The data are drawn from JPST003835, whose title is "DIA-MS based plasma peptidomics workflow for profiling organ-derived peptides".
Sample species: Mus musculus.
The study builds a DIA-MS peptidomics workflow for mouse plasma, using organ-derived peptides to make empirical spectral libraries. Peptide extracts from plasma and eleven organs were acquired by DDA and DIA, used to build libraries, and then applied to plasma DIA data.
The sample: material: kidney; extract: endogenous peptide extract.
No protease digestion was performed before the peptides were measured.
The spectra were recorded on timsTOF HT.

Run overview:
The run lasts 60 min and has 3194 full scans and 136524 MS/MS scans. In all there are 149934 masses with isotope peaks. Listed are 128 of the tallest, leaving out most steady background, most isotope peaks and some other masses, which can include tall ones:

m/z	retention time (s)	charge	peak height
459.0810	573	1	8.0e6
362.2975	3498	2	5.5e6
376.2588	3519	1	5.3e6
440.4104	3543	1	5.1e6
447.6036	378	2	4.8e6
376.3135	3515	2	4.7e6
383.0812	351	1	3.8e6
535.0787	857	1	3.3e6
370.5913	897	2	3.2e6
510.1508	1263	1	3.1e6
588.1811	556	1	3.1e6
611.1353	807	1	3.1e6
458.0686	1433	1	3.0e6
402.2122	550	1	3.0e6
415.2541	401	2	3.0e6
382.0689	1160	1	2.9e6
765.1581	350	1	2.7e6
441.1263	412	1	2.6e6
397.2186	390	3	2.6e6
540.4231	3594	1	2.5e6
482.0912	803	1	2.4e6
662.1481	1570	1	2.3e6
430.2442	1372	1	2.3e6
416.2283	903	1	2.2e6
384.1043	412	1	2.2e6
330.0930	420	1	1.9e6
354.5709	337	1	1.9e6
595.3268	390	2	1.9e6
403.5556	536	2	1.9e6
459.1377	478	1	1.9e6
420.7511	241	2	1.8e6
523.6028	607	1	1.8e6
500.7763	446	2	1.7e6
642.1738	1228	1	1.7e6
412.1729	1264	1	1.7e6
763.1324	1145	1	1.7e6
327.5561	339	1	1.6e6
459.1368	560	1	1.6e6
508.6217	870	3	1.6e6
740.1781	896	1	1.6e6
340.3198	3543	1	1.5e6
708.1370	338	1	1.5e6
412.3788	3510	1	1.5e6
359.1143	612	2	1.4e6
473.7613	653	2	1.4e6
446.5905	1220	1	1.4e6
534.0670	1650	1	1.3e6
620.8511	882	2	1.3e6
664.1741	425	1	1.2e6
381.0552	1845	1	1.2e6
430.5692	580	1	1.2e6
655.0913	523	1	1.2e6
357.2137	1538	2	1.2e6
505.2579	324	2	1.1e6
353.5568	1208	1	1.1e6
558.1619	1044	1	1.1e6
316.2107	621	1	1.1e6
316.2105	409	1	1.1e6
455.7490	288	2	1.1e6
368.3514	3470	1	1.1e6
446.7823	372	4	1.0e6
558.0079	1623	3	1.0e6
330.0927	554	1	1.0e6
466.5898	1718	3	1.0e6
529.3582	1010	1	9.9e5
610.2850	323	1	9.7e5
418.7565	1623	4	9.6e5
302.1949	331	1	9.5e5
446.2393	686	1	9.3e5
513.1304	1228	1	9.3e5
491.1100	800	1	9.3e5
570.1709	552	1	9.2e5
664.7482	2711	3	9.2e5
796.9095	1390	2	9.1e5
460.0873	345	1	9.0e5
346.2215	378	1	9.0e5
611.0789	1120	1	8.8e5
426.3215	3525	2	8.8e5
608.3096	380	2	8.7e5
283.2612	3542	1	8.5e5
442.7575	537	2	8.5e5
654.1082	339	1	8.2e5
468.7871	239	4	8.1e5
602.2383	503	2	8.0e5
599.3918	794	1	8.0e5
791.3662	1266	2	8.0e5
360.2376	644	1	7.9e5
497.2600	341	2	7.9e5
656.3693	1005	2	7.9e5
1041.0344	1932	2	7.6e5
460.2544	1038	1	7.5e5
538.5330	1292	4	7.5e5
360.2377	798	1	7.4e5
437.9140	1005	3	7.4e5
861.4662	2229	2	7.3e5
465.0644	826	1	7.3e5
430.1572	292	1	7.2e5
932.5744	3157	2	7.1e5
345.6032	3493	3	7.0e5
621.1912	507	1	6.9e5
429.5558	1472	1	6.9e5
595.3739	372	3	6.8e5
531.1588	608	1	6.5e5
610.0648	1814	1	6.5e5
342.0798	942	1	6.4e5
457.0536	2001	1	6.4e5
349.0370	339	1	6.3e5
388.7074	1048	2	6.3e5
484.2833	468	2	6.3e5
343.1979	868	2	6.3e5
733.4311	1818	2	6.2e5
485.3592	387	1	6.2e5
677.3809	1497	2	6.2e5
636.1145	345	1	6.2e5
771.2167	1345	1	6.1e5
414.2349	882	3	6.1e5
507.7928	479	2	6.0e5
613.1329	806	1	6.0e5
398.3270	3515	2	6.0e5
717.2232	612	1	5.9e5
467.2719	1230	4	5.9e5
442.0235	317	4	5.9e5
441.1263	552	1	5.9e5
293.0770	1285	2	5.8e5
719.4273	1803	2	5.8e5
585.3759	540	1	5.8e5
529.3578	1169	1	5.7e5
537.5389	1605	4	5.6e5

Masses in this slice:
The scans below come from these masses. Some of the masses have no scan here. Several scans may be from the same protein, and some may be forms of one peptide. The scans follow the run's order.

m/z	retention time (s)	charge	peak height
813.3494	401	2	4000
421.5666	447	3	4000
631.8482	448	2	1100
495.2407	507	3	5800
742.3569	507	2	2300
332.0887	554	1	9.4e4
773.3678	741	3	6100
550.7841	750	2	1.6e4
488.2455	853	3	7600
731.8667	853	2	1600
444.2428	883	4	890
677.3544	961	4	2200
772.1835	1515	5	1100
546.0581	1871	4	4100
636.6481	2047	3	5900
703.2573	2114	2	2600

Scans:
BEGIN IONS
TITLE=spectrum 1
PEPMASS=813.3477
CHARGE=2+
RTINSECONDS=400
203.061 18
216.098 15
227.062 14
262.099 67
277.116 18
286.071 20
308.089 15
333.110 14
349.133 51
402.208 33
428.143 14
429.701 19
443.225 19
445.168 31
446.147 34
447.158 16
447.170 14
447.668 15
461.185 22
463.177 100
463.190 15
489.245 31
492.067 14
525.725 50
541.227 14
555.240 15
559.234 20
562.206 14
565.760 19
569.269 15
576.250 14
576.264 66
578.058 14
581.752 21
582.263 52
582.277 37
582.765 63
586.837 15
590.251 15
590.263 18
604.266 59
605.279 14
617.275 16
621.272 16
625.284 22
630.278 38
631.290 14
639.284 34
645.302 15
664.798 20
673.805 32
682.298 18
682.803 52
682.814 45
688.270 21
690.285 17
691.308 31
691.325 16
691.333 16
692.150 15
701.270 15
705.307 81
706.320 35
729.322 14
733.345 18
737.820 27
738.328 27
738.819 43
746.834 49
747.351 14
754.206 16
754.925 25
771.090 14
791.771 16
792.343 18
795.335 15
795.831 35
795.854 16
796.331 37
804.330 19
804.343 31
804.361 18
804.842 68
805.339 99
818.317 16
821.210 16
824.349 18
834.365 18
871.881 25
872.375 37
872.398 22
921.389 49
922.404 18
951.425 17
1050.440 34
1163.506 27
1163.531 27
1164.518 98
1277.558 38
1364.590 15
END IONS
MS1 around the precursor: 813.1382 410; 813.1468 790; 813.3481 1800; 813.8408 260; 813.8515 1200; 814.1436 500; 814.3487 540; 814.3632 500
Possible peptides:
1. RSASSDTSEELNSQD 99%
Source protein: Na(+)/H(+) exchange regulatory cofactor NHE-RF1 (Nherf1, P70441)
Assignments: 216.098 int(SQ), 262.099 y2+, 349.133 y3+, 402.208 b4+, 443.225 int(LNSQ), 445.168 y4-H2O+, 446.147 y4-NH3+, 447.170 int(TSEE), 463.177 y4+, 489.245 b5+, 525.725 b10++, 559.234 y5-NH3+, 576.264 y5+, 582.263 b11++, 582.765 b11++ iso1, 604.266 b6+, 630.278 b12-H2O++, 639.284 b12++, 673.805 b13-H2O++, 682.803 b13++, 688.270 y6-NH3+, 705.307 b7+, 737.820 b14-H2O++, 738.328 b14-NH3++, 746.834 b14++, 792.343 b8+, 804.343 precursor-H2O++, 804.842 precursor-NH3++, 805.339 precursor-NH3++ iso1, 921.389 b9+, 1050.440 b10+, 1163.506 b11+, 1277.558 b12+, 1364.590 b13+

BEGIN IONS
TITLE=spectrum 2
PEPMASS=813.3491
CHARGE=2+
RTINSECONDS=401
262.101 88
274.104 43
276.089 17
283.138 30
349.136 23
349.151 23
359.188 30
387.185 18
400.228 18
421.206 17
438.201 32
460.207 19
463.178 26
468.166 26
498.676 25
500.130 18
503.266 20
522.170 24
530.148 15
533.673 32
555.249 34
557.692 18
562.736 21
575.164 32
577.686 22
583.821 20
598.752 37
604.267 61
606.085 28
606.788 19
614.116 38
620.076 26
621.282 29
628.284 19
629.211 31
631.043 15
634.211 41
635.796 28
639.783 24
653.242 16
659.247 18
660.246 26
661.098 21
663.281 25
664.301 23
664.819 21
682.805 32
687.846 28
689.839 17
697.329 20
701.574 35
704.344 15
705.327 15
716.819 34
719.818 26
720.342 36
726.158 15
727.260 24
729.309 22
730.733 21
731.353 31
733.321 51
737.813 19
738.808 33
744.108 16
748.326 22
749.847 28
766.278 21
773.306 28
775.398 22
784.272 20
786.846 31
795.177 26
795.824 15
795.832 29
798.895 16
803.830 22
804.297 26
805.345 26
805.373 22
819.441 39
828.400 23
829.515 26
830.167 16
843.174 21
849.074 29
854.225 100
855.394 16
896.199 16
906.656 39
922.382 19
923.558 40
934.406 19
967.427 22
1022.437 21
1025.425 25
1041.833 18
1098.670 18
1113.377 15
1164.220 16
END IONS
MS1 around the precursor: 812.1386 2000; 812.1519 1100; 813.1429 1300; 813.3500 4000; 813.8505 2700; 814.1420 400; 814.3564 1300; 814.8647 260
Same precursor as scan 1 and at about the same time. Recurring here: that scan's b6+, b13++, y2+, y3+ and y4+.
Possible peptides:
1. RSASSDTSEELNSQD 90%
Source protein: Na(+)/H(+) exchange regulatory cofactor NHE-RF1 (Nherf1, P70441)
Assignments: 262.101 y2+, 349.136 y3+, 463.178 y4+, 604.267 b6+, 682.805 b13++, 705.327 b7+, 737.813 b14-H2O++, 1022.437 y9+

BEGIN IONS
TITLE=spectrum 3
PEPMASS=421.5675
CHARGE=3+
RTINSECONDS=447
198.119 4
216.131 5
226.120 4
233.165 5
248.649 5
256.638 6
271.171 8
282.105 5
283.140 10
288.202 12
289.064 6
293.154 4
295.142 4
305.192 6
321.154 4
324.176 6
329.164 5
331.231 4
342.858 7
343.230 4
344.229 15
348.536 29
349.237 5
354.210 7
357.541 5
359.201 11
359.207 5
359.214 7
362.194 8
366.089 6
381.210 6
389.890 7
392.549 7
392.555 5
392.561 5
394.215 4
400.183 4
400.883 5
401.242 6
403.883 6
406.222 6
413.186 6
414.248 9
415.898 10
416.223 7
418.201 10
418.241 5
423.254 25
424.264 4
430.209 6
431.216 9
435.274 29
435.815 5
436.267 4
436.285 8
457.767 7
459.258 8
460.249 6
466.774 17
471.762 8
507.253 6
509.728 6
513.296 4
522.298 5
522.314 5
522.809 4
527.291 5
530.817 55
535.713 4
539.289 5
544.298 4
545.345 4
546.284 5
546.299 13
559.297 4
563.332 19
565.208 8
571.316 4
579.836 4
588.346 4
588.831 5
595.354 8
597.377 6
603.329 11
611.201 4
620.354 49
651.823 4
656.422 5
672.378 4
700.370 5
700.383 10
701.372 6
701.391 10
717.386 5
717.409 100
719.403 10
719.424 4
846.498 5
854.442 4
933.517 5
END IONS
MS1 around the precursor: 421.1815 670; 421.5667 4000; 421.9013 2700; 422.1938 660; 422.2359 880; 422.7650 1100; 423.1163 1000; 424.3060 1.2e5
Possible peptides:
1. SDKSKPGQFIR 99%
Source protein: Na(+)/H(+) exchange regulatory cofactor NHE-RF1 (Nherf1, P70441)
Assignments: 271.171 y2-NH3+, 283.140 int(PGQ), 288.202 y2+, 344.229 int(KSK), 359.207 y6++, 392.555 y10+++, 400.183 b4-H2O+, 415.898 precursor-NH3+++, 418.201 b4+, 418.241 y3-NH3+, 423.254 y7++, 430.209 int(PGQF), 435.274 y3+, 457.767 y8-H2O++, 459.258 int(DKSK), 466.774 y8++, 522.298 y9-NH3++, 530.817 y9++, 546.284 b5+, 546.299 y4-NH3+, 563.332 y4+, 603.329 y5-NH3+, 620.354 y5+, 700.370 b7+, 700.383 y6-NH3+, 717.409 y6+

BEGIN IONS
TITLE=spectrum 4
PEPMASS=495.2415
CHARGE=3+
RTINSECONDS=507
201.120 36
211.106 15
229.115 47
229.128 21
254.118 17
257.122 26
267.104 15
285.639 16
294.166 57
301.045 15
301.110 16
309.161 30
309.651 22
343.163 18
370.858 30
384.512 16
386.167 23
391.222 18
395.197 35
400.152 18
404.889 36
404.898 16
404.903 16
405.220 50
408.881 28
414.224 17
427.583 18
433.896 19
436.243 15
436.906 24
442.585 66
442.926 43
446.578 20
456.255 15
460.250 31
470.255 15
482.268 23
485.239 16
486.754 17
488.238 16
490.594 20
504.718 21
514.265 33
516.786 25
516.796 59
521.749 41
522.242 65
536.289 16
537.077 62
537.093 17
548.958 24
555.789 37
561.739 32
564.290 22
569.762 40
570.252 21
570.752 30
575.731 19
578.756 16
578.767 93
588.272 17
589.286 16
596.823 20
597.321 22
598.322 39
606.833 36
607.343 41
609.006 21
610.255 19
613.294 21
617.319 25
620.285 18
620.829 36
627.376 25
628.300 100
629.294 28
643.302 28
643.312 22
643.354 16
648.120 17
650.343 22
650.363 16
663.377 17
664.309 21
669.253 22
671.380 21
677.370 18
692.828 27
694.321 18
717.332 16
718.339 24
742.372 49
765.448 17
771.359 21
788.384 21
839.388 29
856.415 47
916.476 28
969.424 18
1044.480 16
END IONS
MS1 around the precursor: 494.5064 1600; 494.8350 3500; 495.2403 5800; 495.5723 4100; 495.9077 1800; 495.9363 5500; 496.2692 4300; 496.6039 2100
Possible peptides:
1. VEVNGENVEKETH 99%
Source protein: Na(+)/H(+) exchange regulatory cofactor NHE-RF1 (Nherf1, P70441)
Assignments: 201.120 a2+, 211.106 b2-H2O+, 229.115 b2+, 257.122 y2+, 343.163 int(EVN), 386.167 y3+, 488.238 int(EKET), 514.265 y4+, 521.749 y9++, 569.762 y10-H2O++, 570.252 y10-NH3++, 578.767 y10++, 628.300 b6+, 643.302 y5+, 692.828 y12++, 742.372 y6+, 839.388 y7-NH3+, 856.415 y7+

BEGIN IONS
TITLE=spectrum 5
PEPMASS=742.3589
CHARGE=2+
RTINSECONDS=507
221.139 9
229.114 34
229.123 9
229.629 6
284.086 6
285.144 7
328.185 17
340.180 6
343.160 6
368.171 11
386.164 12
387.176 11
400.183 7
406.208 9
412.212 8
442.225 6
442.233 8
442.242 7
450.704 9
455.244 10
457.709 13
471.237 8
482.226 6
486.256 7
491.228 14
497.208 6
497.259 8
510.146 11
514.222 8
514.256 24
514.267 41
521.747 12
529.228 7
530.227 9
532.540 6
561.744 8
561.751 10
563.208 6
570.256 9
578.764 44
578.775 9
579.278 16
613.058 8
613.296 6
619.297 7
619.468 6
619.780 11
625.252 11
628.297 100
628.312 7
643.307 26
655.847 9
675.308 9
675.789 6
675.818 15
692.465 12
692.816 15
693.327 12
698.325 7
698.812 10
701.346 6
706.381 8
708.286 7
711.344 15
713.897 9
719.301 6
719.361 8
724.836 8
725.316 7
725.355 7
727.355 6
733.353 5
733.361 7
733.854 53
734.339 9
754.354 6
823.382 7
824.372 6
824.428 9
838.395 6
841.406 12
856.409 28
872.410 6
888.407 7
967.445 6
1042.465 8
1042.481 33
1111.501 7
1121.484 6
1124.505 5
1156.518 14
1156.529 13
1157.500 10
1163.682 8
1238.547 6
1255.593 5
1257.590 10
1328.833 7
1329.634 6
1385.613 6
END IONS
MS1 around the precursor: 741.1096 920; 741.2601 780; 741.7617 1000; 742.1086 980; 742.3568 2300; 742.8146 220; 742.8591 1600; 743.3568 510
Same neutral mass as scan 4, at another charge and at about the same time. Shared peaks include that scan's b6+, y3+, y4+, y5+, y7+, y9++, y10++ and y12++.
Possible peptides:
1. VEVNGENVEKETH 99%
Source protein: Na(+)/H(+) exchange regulatory cofactor NHE-RF1 (Nherf1, P70441)
Assignments: 229.114 b2+, 328.185 b3+, 343.160 int(EVN), 386.164 y3+, 400.183 int(EVNG), 442.233 b4+, 482.226 b5-NH3+, 486.256 int(VEKE), 514.267 y4+, 521.747 y9++, 570.256 y10-NH3++, 578.764 y10++, 619.297 y11-H2O++, 619.780 y11-NH3++, 628.297 b6+, 643.307 y5+, 692.816 y12++, 725.316 b7-NH3+, 725.355 y6-NH3+, 733.353 precursor-H2O++, 733.854 precursor-NH3++, 823.382 b8-H2O+, 824.372 b8-NH3+, 838.395 y7-H2O+, 841.406 b8+, 856.409 y7+, 967.445 y8-H2O+, 1042.481 y9+, 1156.518 y10+, 1238.547 y11-NH3+, 1255.593 y11+

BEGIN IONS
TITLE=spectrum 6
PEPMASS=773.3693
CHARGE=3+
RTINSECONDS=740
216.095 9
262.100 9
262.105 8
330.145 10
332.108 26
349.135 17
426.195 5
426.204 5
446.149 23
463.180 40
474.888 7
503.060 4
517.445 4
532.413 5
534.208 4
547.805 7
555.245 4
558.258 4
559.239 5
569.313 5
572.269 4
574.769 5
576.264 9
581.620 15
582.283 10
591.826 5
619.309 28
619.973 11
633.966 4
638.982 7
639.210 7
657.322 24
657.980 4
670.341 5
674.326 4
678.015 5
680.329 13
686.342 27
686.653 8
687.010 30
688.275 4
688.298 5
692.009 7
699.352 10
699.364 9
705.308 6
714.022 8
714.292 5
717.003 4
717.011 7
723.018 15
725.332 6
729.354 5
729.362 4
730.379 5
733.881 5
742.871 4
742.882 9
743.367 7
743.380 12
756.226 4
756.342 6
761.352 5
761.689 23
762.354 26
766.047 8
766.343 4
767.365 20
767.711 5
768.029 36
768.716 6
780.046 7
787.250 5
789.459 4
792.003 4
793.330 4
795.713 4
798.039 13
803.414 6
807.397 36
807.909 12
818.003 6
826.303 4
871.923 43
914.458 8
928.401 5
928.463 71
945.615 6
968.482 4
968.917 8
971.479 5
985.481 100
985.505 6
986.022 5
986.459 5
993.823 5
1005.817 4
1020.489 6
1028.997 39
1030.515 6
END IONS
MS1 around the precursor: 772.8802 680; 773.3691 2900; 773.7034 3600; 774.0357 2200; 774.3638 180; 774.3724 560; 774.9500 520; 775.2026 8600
Relative to scan 2, this peptide measures about 692.40 Da heavier. The peaks in common include scan 2's y2+, y3+ and y4+. Shifted by that mass, divided by the ion's charge: scan 2's b13++ to 1028.997 (b20++ here).
Possible peptides:
1. SPRPALARSASSDTSEELNSQD 90%
Source protein: Na(+)/H(+) exchange regulatory cofactor NHE-RF1 (Nherf1, P70441)
Assignments: 262.105 y2+, 332.108 y3-NH3+, 349.135 y3+, 446.149 y4-NH3+, 463.180 y4+, 547.805 b11++, 558.258 y5-H2O+, 559.239 y5-NH3+, 576.264 y5+, 688.275 y6-NH3+, 699.364 b14++, 705.308 y6+, 733.881 b15-H2O++, 742.871 b15++, 743.367 b15++ iso1, 767.365 precursor-H2O+++, 807.397 b16++, 871.923 b17++, 928.463 b18++, 985.481 b19++, 1020.489 b20-NH3++, 1028.997 b20++

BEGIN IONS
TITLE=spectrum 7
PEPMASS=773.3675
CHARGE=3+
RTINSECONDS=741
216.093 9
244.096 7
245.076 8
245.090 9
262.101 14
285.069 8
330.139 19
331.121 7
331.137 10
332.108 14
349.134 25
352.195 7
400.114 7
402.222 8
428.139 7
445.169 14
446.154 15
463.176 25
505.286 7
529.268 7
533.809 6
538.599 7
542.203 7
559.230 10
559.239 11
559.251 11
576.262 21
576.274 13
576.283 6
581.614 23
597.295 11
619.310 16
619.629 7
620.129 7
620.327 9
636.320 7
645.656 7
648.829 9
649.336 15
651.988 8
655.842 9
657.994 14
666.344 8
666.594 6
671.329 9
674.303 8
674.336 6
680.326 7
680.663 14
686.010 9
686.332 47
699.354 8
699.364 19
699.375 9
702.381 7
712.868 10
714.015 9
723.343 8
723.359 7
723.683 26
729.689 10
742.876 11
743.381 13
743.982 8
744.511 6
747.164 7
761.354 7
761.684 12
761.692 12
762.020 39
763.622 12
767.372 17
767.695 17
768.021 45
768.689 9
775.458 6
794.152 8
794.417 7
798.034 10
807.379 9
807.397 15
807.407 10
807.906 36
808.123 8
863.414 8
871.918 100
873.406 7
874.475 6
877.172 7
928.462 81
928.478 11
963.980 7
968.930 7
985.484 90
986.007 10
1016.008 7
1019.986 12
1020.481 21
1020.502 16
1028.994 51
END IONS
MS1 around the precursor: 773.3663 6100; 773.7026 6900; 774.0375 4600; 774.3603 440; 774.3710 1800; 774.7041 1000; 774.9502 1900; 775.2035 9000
Same precursor as scan 6 and at about the same time. Shared peaks include that scan's b17++, b18++, b19++, b20++, y2+, y3+, y4+ and y5+.
Possible peptides:
1. SPRPALARSASSDTSEELNSQD 90%
Source protein: Na(+)/H(+) exchange regulatory cofactor NHE-RF1 (Nherf1, P70441)
Assignments: 244.096 y2-H2O+, 245.076 y2-NH3+, 262.101 y2+, 330.139 int(NSQ), 331.121 y3-H2O+, 332.108 y3-NH3+, 349.134 y3+, 445.169 y4-H2O+, 446.154 y4-NH3+, 463.176 y4+, 559.239 y5-NH3+, 576.262 y5+, 648.829 b13++, 699.364 b14++, 742.876 b15++, 743.381 b15++ iso1, 767.372 precursor-H2O+++, 767.695 precursor-NH3+++, 807.397 b16++, 863.414 b17-NH3++, 871.918 b17++, 928.462 b18++, 985.484 b19++, 1019.986 b20-H2O++, 1020.481 b20-NH3++, 1028.994 b20++

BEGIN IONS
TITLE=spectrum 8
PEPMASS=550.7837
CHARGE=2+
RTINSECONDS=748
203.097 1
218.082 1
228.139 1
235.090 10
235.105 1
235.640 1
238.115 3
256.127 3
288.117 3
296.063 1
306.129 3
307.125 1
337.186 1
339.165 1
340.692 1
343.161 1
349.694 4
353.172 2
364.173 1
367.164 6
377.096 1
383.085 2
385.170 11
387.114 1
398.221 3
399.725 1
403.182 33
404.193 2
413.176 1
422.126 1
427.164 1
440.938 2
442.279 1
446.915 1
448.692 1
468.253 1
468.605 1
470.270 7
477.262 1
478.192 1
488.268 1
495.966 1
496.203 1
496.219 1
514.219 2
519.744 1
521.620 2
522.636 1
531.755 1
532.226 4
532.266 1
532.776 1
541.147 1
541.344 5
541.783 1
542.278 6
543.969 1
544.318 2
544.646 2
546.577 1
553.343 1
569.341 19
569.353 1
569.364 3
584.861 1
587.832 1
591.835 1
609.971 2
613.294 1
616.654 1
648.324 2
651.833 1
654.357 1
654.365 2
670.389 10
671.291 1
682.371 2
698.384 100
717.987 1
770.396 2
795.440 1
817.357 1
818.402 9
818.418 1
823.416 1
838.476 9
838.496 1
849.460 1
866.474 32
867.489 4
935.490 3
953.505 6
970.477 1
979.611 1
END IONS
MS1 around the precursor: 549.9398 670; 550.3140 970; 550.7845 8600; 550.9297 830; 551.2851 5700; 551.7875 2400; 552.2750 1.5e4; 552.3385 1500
Possible peptides:
1. REALVEPASE 99%
Source protein: Na(+)/H(+) exchange regulatory cofactor NHE-RF1 (Nherf1, P70441)
Assignments: 235.090 y2+, 256.127 int(PAS), 288.117 y3-H2O+, 306.129 y3+, 340.692 b6-H2O++, 349.694 b6++, 385.170 y4-H2O+, 398.221 b7++, 403.182 y4+, 442.279 a4+, 468.253 b9-H2O++, 470.270 b4+, 477.262 b9++, 514.219 y5-H2O+, 532.226 y5+, 541.344 a5+, 541.783 precursor-H2O++, 569.341 b5+, 670.389 a6+, 698.384 b6+, 795.440 b7+, 838.476 a8+, 866.474 b8+, 935.490 b9-H2O+, 953.505 b9+

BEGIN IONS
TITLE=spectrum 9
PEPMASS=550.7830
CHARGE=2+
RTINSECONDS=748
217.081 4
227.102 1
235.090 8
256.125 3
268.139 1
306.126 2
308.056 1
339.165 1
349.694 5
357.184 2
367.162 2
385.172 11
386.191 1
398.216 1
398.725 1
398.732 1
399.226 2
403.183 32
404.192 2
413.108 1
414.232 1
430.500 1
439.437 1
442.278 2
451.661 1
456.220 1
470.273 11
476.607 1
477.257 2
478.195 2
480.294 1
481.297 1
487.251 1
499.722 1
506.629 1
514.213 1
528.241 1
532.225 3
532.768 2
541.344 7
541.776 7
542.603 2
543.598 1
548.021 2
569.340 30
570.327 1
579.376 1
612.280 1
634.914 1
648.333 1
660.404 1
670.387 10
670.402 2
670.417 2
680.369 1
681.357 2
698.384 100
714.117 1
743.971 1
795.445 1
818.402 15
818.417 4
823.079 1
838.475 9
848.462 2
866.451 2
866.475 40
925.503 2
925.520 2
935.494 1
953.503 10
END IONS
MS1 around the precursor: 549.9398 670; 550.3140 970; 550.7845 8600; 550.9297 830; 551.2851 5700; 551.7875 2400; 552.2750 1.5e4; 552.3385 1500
The same precursor as scan 8 and at about the same time. Shared peaks include that scan's b7++, b8+, b9+, b9++, y2+, y3+, y4+ and y5+.
Possible peptides:
1. REALVEPASE 99%
Source protein: Na(+)/H(+) exchange regulatory cofactor NHE-RF1 (Nherf1, P70441)
Assignments: 217.081 y2-H2O+, 227.102 int(EP), 235.090 y2+, 268.139 b2-H2O+, 306.126 y3+, 349.694 b6++, 357.184 b3+, 385.172 y4-H2O+, 398.216 b7++, 403.183 y4+, 442.278 a4+, 470.273 b4+, 477.257 b9++, 514.213 y5-H2O+, 532.225 y5+, 541.344 a5+, 541.776 precursor-H2O++, 569.340 b5+, 670.387 a6+, 680.369 b6-H2O+, 681.357 b6-NH3+, 698.384 b6+, 795.445 b7+, 838.475 a8+, 848.462 b8-H2O+, 866.475 b8+, 935.494 b9-H2O+, 953.503 b9+

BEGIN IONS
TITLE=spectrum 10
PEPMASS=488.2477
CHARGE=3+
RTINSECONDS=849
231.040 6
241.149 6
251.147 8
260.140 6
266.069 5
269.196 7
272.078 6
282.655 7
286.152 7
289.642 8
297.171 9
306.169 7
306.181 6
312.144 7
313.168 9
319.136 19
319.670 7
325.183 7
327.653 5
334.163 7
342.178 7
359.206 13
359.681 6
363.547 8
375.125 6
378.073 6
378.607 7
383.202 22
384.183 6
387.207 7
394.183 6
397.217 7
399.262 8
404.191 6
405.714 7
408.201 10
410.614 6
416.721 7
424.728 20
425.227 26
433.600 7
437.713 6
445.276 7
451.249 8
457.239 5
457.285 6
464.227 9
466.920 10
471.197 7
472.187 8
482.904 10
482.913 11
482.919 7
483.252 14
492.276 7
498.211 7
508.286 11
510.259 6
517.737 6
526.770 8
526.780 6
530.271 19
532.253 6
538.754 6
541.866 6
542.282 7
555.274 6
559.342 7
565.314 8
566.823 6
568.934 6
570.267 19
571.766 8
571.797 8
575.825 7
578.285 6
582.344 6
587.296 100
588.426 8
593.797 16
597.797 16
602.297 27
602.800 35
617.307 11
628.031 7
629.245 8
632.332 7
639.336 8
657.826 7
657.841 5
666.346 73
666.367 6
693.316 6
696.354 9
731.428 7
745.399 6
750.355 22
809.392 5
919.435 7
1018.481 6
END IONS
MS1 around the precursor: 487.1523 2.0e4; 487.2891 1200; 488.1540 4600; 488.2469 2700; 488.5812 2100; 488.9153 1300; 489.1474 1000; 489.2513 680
Possible peptides:
1. MKKGPNGYGFNLH 99%
Source protein: Na(+)/H(+) exchange regulatory cofactor NHE-RF1 (Nherf1, P70441)
Assignments: 251.147 y2-H2O+, 260.140 b2+, 319.670 b6-H2O++, 383.202 y3+, 397.217 int(KGPN), 404.191 y7++, 530.271 y4+, 532.253 b10-NH3++, 570.267 y5-NH3+, 587.296 y5+, 597.797 b11++, 602.297 y11++, 602.800 y11++ iso1, 639.336 b6-NH3+, 657.826 y12-NH3++, 666.346 y12++, 696.354 b7-NH3+, 750.355 y6+, 1018.481 y9+

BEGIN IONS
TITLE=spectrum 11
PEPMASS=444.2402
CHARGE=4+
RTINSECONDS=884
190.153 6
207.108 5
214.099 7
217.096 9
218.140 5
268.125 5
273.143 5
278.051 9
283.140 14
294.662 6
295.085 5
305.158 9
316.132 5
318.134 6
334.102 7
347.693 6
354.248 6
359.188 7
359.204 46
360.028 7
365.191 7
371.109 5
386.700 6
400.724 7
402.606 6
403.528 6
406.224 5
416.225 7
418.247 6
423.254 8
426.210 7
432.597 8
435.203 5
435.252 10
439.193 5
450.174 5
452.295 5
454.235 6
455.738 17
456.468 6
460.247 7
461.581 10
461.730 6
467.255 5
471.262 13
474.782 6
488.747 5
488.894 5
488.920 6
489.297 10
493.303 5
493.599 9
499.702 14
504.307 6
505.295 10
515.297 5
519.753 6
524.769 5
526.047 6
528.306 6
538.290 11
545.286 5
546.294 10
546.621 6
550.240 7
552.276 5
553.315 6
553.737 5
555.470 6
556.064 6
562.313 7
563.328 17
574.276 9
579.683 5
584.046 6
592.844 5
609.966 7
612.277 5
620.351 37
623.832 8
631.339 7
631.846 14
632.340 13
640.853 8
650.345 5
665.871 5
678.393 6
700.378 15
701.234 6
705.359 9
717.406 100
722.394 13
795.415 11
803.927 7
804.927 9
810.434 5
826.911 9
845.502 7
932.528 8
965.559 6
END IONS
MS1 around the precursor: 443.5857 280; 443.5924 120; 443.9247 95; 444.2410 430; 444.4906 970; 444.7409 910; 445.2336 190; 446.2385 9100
Relative to scan 3, this peptide measures about 511.25 Da heavier. The peaks in common include that scan's y4+, y5+, y6+, y6++ and y7++.
Possible peptides:
1. FNLHSDKSKPGQFIR 99%
Source protein: Na(+)/H(+) exchange regulatory cofactor NHE-RF1 (Nherf1, P70441)
Assignments: 218.140 y3++, 283.140 int(PGQ), 359.204 y6++, 365.191 int(NLH), 418.247 y3-NH3+, 423.254 y7++, 467.255 y12+++, 563.328 y4+, 620.351 y5+, 631.846 y11++, 700.378 y12++, 717.406 y6+, 804.927 y14-H2O++, 845.502 y7+, 932.528 y8+

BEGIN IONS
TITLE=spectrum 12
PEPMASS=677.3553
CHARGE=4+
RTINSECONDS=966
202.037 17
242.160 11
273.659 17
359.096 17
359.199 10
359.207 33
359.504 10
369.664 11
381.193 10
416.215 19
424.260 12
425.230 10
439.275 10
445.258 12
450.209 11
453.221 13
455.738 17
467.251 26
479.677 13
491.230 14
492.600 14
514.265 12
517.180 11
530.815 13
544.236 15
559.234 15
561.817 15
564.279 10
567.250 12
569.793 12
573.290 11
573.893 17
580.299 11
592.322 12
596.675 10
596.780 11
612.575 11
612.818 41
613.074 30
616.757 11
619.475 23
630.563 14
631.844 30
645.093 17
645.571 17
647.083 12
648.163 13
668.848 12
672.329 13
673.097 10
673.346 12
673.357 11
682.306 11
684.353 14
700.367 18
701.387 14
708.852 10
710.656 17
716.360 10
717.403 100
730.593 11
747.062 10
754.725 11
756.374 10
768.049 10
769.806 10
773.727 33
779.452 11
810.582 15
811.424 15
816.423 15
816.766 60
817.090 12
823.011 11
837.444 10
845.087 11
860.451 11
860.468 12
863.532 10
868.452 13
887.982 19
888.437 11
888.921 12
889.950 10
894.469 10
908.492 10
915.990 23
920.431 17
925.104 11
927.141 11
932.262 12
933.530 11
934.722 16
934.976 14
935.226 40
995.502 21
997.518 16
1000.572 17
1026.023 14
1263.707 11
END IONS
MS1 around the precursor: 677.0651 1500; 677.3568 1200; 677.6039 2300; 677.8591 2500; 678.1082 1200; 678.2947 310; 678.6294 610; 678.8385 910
Compared with scan 11, this peptide measures about 932.46 Da heavier. Recurring here: scan 11's y6+, y6++, y11++, y12++ and y12+++.
Possible peptides:
1. MKKGPNGYGFNLHSDKSKPGQFIR 90%
Source protein: Na(+)/H(+) exchange regulatory cofactor NHE-RF1 (Nherf1, P70441)
Assignments: 273.659 y4-NH3++, 359.207 y6++, 445.258 b4+, 467.251 y12+++, 530.815 y9++, 631.844 y11++, 673.097 precursor-NH3++++, 673.346 precursor-NH3++++ iso1, 684.353 y18+++, 700.367 y12++, 717.403 y6+, 754.725 y20+++, 773.727 y21+++, 816.423 y22+++, 915.990 y16++, 995.502 b18++, 997.518 y17++, 1026.023 y18++

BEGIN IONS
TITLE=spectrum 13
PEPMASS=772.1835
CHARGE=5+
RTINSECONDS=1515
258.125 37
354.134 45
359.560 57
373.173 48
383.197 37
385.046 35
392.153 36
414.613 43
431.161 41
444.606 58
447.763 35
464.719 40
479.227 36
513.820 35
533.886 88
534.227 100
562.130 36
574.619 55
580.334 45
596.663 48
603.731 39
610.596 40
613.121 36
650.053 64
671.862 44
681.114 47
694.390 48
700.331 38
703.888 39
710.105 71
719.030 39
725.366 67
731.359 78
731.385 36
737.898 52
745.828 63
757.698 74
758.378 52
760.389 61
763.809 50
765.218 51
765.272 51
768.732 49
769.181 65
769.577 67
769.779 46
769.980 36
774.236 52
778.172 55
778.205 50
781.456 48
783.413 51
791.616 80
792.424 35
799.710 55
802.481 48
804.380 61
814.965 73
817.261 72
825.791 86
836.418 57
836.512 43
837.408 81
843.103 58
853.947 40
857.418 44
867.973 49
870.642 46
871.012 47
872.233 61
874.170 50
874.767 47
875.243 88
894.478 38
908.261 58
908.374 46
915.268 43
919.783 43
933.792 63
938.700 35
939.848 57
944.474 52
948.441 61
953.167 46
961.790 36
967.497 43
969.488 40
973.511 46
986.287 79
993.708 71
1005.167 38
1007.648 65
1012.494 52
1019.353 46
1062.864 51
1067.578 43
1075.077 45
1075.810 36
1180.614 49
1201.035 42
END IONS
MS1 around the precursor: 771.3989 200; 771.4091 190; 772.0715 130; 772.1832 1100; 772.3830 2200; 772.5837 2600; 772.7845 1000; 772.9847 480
Possible peptides: unassigned

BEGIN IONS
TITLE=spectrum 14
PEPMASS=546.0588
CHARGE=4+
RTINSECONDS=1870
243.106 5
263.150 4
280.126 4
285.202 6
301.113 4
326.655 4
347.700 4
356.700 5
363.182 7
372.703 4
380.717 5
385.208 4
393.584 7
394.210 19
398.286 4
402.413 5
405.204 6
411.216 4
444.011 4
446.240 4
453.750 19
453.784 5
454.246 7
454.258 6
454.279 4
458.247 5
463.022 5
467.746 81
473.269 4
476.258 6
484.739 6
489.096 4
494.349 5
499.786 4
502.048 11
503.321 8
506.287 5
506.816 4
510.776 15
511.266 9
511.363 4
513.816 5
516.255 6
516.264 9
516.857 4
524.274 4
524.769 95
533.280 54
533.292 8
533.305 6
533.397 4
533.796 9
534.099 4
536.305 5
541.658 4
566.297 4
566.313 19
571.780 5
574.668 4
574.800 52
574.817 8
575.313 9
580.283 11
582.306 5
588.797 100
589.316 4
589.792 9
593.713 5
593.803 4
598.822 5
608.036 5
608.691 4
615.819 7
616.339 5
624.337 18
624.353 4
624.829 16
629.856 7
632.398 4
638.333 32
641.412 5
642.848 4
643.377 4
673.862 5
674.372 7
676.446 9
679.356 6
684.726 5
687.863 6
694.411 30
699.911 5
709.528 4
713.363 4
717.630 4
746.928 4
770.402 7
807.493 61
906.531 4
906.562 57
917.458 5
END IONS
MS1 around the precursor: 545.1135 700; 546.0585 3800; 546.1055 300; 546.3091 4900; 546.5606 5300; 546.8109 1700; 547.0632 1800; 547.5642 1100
Possible peptides:
1. ARRTNSTFNQVVLKRLFM 90%
Source protein: Large ribosomal subunit protein eL18 (Rpl18, P35980)
Assignments: 285.202 int(KR), 385.208 b7-H2O++, 394.210 b7++, 398.286 int(LKR), 453.784 y7++, 467.746 b8++, 503.321 y8++, 516.255 b9-NH3++, 524.769 b9++, 566.313 y4+, 580.283 b10-NH3++, 582.306 b5-NH3+, 588.797 b10++, 638.333 b11++, 679.356 b12-NH3++, 687.863 b12++, 694.411 y5+, 770.402 b7-NH3+, 807.493 y6+, 906.562 y7+, 917.458 b8-NH3+

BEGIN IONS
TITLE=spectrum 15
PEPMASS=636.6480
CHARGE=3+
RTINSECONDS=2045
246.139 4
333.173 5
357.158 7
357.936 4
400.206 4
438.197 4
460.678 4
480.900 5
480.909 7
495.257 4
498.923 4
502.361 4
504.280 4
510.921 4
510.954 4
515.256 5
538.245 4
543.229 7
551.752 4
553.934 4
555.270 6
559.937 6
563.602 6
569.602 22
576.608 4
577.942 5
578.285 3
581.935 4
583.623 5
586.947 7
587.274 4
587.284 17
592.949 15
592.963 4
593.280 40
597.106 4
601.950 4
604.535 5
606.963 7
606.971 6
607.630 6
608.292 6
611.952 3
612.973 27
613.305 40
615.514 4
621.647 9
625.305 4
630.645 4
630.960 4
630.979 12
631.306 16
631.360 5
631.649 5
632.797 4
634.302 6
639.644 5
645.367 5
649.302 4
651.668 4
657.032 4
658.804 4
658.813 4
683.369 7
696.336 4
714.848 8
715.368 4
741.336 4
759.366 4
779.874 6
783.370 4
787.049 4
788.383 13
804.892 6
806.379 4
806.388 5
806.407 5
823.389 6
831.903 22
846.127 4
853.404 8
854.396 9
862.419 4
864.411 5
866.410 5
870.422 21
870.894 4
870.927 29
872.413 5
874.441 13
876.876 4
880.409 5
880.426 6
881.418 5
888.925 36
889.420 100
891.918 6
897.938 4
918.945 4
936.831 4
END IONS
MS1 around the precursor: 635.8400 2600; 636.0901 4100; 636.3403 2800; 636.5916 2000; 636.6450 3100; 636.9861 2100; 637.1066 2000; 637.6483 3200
Possible peptides:
1. APQMDWSKKNELFSNL 99%
Source protein: Na(+)/H(+) exchange regulatory cofactor NHE-RF1 (Nherf1, P70441)
Assignments: 333.173 y3+, 543.229 b5+, 612.973 y15+++, 613.305 y15+++ iso1, 630.645 precursor-H2O+++, 630.979 precursor-NH3+++, 649.302 b11-H2O++, 683.369 y11++, 714.848 b12++, 779.874 b13-NH3++, 788.383 b13++, 806.388 y13++, 823.389 b14-NH3++, 831.903 b14++, 870.422 y14++, 870.927 y14++ iso1, 880.409 b15-NH3++, 888.925 b15++, 918.945 y15++

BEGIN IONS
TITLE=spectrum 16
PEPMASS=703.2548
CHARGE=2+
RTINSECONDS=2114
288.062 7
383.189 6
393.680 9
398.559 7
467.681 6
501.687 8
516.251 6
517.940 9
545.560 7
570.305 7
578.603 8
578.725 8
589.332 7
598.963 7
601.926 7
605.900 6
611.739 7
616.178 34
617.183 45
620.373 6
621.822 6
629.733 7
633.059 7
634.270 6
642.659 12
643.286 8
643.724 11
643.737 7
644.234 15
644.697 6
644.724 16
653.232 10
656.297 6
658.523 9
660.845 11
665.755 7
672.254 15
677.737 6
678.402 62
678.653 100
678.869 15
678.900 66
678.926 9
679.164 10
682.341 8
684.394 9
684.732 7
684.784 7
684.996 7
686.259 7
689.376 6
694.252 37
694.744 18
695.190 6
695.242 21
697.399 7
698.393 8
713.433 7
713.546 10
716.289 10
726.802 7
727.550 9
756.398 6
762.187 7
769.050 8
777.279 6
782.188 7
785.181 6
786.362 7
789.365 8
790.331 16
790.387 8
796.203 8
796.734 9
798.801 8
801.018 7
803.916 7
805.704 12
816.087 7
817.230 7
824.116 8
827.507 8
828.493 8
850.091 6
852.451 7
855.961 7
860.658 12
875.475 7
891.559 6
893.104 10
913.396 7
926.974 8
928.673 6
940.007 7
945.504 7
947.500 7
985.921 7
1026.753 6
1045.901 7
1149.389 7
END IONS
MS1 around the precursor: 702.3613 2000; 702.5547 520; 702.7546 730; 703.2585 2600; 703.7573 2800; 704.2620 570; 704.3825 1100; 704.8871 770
Possible peptides: unknown

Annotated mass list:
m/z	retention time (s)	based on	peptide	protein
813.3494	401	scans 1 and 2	RSASSDTSEELNSQD	Nherf1
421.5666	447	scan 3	SDKSKPGQFIR	Nherf1
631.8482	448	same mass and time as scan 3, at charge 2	SDKSKPGQFIR	Nherf1
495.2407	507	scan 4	VEVNGENVEKETH	Nherf1
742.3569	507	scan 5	VEVNGENVEKETH	Nherf1
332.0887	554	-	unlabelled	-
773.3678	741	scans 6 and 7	SPRPALARSASSDTSEELNSQD	Nherf1
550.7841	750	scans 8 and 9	REALVEPASE	Nherf1
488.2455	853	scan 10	MKKGPNGYGFNLH	Nherf1
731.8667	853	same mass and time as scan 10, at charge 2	MKKGPNGYGFNLH	Nherf1
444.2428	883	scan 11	FNLHSDKSKPGQFIR	Nherf1
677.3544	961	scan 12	MKKGPNGYGFNLHSDKSKPGQFIR	Nherf1
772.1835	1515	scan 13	unlabelled	-
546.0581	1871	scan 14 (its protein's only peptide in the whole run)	ARRTNSTFNQVVLKRLFM	Rpl18 (rests on one peptide)
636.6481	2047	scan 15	APQMDWSKKNELFSNL	Nherf1
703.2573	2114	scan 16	unlabelled	-

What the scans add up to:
- Scans 1, 2, 3, 4, 5, 6, 7, 8, 9, 10, 11, 12 and 15: 9 peptides of Na(+)/H(+) exchange regulatory cofactor NHE-RF1 (Nherf1, P70441). These scans cover residues 60-72, 152-175, 265-296 and 340-355 of its 355 residues.